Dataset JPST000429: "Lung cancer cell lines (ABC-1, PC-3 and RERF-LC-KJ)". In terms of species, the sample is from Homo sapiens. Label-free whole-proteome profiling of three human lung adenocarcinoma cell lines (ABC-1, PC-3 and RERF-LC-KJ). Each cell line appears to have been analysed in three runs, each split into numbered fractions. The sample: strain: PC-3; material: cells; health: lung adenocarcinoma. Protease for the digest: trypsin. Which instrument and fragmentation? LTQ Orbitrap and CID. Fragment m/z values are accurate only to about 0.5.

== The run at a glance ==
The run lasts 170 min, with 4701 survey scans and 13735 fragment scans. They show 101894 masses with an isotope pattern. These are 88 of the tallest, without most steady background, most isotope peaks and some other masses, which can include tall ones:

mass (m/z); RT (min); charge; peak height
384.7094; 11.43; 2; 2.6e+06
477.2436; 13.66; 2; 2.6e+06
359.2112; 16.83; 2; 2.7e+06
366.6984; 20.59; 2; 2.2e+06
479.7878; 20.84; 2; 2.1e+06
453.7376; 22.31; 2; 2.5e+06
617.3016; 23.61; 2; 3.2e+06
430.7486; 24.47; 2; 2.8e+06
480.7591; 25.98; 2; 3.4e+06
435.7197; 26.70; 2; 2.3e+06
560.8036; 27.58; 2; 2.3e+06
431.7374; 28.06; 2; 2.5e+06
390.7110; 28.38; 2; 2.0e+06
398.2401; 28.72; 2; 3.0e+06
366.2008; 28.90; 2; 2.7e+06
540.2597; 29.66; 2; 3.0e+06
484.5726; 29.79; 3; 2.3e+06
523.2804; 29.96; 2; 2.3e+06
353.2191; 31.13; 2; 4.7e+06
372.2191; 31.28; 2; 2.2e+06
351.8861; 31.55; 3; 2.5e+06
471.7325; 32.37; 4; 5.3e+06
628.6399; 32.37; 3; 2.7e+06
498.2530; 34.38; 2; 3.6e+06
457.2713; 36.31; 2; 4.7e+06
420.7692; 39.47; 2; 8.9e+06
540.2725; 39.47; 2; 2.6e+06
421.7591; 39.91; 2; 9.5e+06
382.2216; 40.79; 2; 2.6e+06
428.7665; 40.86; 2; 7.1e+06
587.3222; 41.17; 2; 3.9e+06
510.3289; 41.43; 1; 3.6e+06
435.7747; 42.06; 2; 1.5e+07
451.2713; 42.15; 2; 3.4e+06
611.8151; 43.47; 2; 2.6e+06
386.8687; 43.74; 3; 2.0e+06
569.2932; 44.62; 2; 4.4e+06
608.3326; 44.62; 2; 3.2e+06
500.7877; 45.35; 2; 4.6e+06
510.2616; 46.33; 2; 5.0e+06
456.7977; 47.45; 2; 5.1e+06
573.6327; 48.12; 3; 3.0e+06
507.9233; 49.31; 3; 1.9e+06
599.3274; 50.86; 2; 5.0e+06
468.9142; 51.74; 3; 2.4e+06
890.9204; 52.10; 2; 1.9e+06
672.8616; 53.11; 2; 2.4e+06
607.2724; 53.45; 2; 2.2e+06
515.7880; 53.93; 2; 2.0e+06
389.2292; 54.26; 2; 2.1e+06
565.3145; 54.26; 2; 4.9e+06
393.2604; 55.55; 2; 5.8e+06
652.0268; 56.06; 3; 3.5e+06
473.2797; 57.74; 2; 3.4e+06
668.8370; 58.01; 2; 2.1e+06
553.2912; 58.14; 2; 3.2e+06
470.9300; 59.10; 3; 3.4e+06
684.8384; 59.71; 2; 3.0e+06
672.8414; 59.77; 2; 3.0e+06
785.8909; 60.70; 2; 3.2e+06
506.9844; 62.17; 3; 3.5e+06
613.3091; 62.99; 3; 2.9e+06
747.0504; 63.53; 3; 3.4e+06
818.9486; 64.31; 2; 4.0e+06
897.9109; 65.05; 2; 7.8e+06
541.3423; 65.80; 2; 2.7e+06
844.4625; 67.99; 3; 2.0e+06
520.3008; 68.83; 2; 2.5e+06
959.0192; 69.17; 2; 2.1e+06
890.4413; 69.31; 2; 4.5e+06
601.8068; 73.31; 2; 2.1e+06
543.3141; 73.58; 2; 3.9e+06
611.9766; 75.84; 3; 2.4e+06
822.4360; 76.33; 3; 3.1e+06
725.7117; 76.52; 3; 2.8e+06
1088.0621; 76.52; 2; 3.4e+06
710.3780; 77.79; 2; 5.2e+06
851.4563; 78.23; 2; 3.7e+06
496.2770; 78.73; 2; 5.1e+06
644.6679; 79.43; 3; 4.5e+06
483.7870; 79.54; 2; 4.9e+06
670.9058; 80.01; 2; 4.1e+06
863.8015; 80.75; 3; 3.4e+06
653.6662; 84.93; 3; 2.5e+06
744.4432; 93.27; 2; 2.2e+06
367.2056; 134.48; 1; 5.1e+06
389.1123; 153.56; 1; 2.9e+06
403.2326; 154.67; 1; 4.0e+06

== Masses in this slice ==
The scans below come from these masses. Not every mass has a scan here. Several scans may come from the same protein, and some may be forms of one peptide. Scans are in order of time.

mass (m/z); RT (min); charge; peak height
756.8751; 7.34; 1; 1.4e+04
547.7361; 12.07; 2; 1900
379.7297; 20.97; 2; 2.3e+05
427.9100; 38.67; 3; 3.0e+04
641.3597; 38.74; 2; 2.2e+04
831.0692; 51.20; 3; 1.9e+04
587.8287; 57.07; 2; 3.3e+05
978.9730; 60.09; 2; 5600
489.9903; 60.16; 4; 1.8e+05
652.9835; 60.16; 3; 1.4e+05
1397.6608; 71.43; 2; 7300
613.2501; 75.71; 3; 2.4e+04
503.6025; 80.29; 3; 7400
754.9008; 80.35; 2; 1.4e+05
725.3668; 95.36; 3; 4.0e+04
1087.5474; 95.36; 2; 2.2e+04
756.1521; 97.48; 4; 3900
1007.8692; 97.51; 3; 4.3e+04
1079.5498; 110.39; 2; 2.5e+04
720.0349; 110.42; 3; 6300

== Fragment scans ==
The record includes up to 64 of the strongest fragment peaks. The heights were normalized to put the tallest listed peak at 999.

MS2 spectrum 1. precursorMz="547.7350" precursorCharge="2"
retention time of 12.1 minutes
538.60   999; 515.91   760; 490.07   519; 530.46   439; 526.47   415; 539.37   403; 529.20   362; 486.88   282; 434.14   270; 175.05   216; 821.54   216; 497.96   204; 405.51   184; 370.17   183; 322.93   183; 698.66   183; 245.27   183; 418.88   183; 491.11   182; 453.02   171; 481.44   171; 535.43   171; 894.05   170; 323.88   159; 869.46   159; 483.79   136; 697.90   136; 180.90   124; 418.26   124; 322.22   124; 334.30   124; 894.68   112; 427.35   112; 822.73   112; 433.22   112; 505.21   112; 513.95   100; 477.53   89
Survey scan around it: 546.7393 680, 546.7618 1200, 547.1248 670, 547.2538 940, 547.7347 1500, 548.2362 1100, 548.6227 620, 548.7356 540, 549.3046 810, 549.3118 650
Call: no peptide assigned

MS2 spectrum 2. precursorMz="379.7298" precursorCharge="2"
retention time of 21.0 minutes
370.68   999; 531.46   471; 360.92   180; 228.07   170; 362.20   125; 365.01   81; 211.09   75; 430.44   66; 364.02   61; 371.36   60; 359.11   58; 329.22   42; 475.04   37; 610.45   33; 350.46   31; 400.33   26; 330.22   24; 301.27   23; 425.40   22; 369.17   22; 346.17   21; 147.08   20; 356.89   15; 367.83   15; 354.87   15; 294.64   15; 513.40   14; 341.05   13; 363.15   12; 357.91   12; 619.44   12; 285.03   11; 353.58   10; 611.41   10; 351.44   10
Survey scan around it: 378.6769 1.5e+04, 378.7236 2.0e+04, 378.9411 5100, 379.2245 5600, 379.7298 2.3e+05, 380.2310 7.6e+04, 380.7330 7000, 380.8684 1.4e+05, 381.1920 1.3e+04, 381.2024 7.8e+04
Call: VQTAALR [more likely than not]
Identified fragments:
370.68: precursor-H2O++
531.46: y5
228.07: b2
211.09: b2-NH3
430.44: y4
359.11: y3
329.22: b3
400.33: b4
301.27: a3

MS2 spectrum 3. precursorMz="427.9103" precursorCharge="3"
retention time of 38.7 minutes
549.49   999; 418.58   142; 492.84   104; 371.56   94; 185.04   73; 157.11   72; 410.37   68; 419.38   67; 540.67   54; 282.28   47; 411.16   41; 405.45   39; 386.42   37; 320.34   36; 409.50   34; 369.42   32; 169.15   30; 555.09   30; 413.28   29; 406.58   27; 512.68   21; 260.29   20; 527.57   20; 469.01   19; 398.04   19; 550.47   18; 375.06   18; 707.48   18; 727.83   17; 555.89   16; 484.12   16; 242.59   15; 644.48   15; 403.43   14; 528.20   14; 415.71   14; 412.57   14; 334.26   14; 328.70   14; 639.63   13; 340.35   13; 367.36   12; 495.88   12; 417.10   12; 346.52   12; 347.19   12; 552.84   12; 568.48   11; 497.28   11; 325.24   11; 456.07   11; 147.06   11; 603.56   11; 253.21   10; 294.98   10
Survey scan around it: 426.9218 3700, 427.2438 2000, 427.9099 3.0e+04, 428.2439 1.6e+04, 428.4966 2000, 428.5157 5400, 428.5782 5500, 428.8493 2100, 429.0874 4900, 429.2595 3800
Call: ILADAAAEGVPVR [highly likely]
Identified fragments:
492.84: y10++
371.56: y3
369.42: b8-H2O++
413.28: b4

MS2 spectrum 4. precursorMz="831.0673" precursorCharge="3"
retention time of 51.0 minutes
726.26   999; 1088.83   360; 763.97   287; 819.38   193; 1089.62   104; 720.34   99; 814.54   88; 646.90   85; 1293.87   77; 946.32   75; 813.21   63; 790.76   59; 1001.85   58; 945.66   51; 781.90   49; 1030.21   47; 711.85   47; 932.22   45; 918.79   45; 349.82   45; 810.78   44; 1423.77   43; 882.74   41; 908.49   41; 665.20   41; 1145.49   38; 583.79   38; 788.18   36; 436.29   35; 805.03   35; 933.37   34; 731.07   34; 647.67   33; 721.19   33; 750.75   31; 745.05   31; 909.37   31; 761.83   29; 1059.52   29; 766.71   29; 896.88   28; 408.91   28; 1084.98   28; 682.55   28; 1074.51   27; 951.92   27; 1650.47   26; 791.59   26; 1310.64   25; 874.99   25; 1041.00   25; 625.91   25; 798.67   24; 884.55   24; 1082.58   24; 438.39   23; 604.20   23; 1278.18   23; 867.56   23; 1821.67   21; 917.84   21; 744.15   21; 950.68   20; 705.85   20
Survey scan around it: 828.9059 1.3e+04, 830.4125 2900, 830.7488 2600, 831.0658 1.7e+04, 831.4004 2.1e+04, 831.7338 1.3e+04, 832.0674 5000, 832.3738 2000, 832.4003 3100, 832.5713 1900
Call: TTLPQDC[+71.0371]SNPAPLSSPLN[+0.9840]GVHDR [more likely than not]
Identified fragments:
726.26: y20+++
1088.83: y20++
763.97: y21+++
720.34: y20-H2O+++ or y20-NH3+++
646.90: y12++
349.82: y6++
908.49: y8
788.18: y15++
731.07: y14++
909.37: y8 isotope
682.55: y13++
1082.58: y10

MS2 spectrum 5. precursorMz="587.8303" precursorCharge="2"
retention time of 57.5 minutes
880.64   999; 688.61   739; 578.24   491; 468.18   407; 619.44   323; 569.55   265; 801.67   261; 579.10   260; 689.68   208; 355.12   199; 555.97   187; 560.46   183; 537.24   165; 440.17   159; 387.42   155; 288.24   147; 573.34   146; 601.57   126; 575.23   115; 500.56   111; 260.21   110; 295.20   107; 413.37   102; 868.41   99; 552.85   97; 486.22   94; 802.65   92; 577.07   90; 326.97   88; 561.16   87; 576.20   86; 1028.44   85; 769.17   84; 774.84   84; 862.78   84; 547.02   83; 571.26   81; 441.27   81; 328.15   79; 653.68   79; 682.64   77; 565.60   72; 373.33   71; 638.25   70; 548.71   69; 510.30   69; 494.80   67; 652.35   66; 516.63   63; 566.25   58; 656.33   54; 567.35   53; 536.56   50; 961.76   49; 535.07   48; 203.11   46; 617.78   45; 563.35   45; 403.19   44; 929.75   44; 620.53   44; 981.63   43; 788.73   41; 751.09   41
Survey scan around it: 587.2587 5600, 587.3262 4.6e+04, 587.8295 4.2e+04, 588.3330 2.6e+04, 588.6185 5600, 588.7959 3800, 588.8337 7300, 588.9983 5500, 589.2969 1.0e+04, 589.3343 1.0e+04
Call: EDGAISTIVLR selected as M+1 [highly likely]; alternatively M[+15.9949]M[+15.9949]PTPVILLK [less likely]
Identified fragments for the first candidate:
688.61: y6
578.24: precursor-H2O++
801.67: y7
689.68: y6 isotope
387.42: y3
288.24: y2
573.34: b6
601.57: y5
500.56: y4
486.22: b5
802.65: y7 isotope
373.33: b4
656.33: b7-H2O
929.75: y9
981.63: b10-H2O

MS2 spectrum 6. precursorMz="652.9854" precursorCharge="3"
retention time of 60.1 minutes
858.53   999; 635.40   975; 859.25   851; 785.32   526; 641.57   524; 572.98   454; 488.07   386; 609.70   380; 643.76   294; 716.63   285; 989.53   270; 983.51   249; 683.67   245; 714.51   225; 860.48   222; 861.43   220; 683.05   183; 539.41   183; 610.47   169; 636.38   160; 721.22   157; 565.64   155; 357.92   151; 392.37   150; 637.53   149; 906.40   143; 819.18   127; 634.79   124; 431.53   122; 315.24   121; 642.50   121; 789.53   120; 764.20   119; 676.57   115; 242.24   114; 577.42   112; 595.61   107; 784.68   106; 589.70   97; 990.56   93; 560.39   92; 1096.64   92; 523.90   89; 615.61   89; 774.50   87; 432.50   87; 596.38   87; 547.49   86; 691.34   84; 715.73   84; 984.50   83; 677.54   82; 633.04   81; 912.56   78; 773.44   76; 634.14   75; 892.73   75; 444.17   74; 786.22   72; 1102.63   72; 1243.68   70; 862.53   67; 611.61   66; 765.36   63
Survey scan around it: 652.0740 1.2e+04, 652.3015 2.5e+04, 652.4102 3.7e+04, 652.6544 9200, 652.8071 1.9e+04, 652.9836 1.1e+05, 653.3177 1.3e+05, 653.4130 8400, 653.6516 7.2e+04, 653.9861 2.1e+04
Call: LQFHDVAGDIFHQQC[+71.0371]K [highly likely]
Identified fragments:
858.53: y14++
785.32: y13++
641.57: b5
572.98: y14+++
488.07: y7++
609.70: y10++
716.63: y12++
983.51: b9
714.51: y5
906.40: b15++
819.18: b14++
431.53: y6++
642.50: b5 isotope
242.24: b2
577.42: y4
560.39: y4-NH3
1096.64: b10
523.90: y13+++
615.61: y15+++
984.50: b9 isotope
1243.68: b11

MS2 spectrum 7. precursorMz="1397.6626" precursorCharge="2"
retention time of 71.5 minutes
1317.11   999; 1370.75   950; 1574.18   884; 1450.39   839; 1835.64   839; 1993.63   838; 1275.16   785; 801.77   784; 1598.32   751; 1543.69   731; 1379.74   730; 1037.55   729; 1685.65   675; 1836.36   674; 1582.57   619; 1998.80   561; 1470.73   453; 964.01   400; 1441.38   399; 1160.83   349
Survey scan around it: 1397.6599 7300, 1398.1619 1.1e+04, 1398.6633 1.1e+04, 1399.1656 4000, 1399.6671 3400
Call: TGPLGC[+71.0371]SNYDNLDSVSSVLVQSPENK [about even]
Identified fragments:
1993.63: y18 or b19
801.77: y15++
964.01: b9

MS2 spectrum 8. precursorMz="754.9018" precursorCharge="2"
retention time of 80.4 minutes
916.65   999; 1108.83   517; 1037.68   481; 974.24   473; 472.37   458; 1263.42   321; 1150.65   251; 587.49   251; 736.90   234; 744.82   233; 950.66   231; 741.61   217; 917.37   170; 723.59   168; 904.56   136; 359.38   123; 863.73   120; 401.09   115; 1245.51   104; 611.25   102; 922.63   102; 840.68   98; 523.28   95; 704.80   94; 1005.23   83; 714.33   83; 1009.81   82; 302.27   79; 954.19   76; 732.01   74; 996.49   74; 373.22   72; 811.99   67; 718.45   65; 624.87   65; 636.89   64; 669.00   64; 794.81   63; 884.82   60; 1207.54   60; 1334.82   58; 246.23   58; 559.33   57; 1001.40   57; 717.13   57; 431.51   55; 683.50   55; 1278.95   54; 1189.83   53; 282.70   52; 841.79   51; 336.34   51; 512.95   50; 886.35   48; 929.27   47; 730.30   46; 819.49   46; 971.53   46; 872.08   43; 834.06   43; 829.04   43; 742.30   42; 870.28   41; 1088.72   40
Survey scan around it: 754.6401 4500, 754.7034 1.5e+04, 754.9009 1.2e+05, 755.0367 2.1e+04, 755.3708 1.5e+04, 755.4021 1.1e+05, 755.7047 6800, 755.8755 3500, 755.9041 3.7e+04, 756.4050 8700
Call: TEAVASSLYDILAR [almost certain]
Identified fragments:
1108.83: y10
1037.68: y9
472.37: b5 or y4
1150.65: b11
587.49: y5
950.66: y8
741.61: b8-H2O
904.56: b9-H2O
359.38: y3
863.73: y7
401.09: b4
922.63: b9
704.80: y13++
302.27: b3
373.22: a4
1334.82: b13
246.23: y2
559.33: b6
1278.95: y12
1189.83: y11-H2O

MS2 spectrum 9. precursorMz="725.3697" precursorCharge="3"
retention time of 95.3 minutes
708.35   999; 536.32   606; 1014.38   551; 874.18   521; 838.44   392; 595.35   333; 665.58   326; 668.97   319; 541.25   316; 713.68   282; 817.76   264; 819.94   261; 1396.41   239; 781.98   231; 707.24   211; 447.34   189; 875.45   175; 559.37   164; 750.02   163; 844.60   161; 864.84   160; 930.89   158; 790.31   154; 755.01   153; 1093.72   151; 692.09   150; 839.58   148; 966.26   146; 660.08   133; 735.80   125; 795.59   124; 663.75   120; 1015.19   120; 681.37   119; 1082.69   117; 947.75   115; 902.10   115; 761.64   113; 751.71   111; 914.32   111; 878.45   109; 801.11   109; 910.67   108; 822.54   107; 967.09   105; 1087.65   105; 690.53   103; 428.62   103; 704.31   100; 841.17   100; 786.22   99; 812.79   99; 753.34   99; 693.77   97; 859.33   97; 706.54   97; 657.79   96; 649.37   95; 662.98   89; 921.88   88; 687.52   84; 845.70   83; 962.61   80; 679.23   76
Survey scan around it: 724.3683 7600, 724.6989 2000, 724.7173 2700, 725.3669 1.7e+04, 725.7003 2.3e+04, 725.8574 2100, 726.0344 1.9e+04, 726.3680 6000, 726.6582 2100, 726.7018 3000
Call: NEALIALLNEGEELEELM[+15.9949]K [almost certain]
Identified fragments:
708.35: b7-NH3
536.32: y4
1014.38: b18++
874.18: y15++
838.44: b8
595.35: b6-NH3
665.58: y5
668.97: y11++
541.25: b5 or b10++
817.76: y14++
819.94: b15++
781.98: y13++
930.89: y16++
839.58: b8 isotope
966.26: y17++

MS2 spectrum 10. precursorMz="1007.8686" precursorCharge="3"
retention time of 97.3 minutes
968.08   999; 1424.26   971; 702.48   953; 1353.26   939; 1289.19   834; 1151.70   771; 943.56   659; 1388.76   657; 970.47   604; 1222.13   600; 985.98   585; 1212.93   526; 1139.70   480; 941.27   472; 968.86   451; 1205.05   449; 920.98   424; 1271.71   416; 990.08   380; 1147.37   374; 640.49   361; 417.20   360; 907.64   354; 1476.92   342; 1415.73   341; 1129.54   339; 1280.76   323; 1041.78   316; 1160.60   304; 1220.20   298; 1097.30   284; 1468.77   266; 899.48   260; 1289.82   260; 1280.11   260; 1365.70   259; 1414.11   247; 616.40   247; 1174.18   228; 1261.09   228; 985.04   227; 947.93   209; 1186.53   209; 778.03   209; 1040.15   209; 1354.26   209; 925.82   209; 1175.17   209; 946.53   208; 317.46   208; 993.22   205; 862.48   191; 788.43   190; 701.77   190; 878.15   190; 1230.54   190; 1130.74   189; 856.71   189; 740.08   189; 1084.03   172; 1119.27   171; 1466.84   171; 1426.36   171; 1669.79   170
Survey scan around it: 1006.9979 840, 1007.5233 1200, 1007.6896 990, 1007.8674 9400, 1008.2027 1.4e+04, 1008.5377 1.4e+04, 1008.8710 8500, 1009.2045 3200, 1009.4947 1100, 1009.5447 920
Call: AQNVTLEAILQNATSDNPVVQLSAVQAAR [highly likely]
Identified fragments:
1424.26: b28++
702.48: y7
1353.26: b26++
1289.19: b25++
1151.70: b22-H2O++
943.56: y9
1388.76: b27++
941.27: b18++
920.98: y18++
1041.78: y20++
1160.60: b22++
985.04: y19++
778.03: y15++ or b15++
1040.15: b20++
317.46: y3
1466.84: y28-H2O++
1669.79: b16

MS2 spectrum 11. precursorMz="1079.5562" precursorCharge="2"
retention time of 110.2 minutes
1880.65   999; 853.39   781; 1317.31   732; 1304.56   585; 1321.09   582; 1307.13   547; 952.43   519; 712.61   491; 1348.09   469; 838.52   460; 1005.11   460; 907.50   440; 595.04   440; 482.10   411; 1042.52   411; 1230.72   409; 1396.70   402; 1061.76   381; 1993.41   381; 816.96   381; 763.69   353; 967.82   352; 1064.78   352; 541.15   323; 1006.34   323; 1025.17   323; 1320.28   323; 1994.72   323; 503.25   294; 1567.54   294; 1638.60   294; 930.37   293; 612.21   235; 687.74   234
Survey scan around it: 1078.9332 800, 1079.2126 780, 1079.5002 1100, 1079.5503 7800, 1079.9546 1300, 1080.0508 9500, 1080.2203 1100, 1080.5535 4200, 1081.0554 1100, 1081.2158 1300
Call: NEALIALLNEGEELEELMK [highly likely]
Identified fragments:
1880.65: b17
952.43: b9
838.52: b8
1396.70: b13
541.15: b5
1320.28: y11
503.25: y4-NH3
1638.60: b15
612.21: b6

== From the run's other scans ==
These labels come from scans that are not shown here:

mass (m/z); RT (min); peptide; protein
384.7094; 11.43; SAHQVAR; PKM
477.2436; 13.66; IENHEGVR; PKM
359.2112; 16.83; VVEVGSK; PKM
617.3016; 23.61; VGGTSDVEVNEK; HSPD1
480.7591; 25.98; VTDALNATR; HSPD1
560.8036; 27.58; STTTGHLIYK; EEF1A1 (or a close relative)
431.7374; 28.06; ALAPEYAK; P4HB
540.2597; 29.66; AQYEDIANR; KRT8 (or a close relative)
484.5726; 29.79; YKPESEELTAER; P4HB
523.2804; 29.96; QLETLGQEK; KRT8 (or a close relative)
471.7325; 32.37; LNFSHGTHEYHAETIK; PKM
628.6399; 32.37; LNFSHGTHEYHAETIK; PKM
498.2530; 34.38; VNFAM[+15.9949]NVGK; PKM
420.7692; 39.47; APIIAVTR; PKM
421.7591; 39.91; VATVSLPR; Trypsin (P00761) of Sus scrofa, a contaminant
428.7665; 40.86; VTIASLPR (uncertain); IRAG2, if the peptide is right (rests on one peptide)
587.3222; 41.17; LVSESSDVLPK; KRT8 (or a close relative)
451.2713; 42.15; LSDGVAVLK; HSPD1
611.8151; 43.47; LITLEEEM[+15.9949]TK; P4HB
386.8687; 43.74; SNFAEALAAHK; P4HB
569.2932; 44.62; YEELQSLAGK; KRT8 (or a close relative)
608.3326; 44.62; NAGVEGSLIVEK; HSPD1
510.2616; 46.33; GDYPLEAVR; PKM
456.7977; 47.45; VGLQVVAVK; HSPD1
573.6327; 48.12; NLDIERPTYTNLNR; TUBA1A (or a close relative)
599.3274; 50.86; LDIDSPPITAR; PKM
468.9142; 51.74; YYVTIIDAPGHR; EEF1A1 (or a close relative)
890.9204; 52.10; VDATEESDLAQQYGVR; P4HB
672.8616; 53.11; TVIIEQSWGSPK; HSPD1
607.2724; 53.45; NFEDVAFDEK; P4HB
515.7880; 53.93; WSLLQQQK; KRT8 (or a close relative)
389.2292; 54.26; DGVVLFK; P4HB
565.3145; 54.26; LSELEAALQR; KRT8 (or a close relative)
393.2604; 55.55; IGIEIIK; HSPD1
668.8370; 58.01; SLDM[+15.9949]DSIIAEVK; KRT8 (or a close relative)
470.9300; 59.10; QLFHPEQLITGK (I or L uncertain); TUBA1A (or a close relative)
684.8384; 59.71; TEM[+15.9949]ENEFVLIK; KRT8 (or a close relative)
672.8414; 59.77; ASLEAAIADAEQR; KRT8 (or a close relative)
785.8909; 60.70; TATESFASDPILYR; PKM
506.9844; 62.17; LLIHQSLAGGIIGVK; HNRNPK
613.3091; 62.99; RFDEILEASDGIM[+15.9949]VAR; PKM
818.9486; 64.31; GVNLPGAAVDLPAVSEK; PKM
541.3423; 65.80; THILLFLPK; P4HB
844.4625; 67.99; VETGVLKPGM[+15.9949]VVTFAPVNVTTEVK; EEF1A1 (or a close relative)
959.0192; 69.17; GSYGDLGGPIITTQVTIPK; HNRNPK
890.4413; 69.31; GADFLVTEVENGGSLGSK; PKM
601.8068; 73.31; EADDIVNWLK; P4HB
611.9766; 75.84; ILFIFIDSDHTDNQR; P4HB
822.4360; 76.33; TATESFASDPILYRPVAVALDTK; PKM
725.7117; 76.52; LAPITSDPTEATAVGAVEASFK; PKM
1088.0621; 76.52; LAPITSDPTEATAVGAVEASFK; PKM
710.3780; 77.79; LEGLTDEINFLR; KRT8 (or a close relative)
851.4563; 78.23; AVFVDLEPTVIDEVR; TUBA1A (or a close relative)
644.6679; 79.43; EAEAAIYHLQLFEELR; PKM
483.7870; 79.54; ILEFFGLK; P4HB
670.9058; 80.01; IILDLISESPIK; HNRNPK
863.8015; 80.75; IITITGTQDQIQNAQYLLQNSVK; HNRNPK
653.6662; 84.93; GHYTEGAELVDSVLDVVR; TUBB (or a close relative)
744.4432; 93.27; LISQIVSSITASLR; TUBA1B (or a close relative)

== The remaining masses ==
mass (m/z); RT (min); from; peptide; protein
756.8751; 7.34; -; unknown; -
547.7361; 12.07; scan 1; unknown; -
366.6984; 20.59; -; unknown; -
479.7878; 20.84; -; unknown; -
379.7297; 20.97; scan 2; VQTAALR (uncertain); KPNA3 (or a close relative), if the peptide is right
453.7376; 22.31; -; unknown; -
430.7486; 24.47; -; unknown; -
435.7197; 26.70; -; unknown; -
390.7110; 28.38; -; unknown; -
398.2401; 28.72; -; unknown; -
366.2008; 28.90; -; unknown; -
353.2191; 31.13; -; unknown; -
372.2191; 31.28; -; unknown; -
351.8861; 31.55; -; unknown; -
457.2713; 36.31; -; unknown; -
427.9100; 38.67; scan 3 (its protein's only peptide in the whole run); ILADAAAEGVPVR; YIF1B (rests on one peptide)
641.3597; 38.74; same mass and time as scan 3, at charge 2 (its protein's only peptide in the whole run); ILADAAAEGVPVR; YIF1B (rests on one peptide)
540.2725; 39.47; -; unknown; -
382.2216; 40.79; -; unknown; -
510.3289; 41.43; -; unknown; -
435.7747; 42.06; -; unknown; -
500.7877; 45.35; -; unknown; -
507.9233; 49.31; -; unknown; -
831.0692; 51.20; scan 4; TTLPQDC[+71.0371]SNPAPLSSPLN[+0.9840]GVHDR (uncertain); GLB1, if the peptide is right
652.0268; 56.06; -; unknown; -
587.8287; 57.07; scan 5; EDGAISTIVLR selected as M+1; CCT8
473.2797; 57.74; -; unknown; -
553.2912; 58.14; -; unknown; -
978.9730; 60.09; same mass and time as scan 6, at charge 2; LQFHDVAGDIFHQQC[+71.0371]K; G6PD
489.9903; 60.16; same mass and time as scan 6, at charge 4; LQFHDVAGDIFHQQC[+71.0371]K; G6PD
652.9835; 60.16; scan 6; LQFHDVAGDIFHQQC[+71.0371]K; G6PD
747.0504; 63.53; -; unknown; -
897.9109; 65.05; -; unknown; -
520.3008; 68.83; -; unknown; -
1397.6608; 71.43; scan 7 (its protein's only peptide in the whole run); TGPLGC[+71.0371]SNYDNLDSVSSVLVQSPENK (uncertain); BRINP2 (or a close relative), if the peptide is right (rests on one peptide)
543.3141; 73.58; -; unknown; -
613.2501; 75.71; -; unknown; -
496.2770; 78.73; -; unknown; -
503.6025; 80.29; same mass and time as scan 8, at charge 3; TEAVASSLYDILAR; GLB1
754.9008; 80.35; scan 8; TEAVASSLYDILAR; GLB1
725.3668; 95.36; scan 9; NEALIALLNEGEELEELM[+15.9949]K; PLS1
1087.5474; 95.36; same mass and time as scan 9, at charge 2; NEALIALLNEGEELEELM[+15.9949]K; PLS1
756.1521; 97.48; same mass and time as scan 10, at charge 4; AQNVTLEAILQNATSDNPVVQLSAVQAAR; KPNA3
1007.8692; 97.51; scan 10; AQNVTLEAILQNATSDNPVVQLSAVQAAR; KPNA3
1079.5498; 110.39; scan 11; NEALIALLNEGEELEELMK; PLS1
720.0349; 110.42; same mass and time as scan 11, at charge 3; NEALIALLNEGEELEELMK; PLS1
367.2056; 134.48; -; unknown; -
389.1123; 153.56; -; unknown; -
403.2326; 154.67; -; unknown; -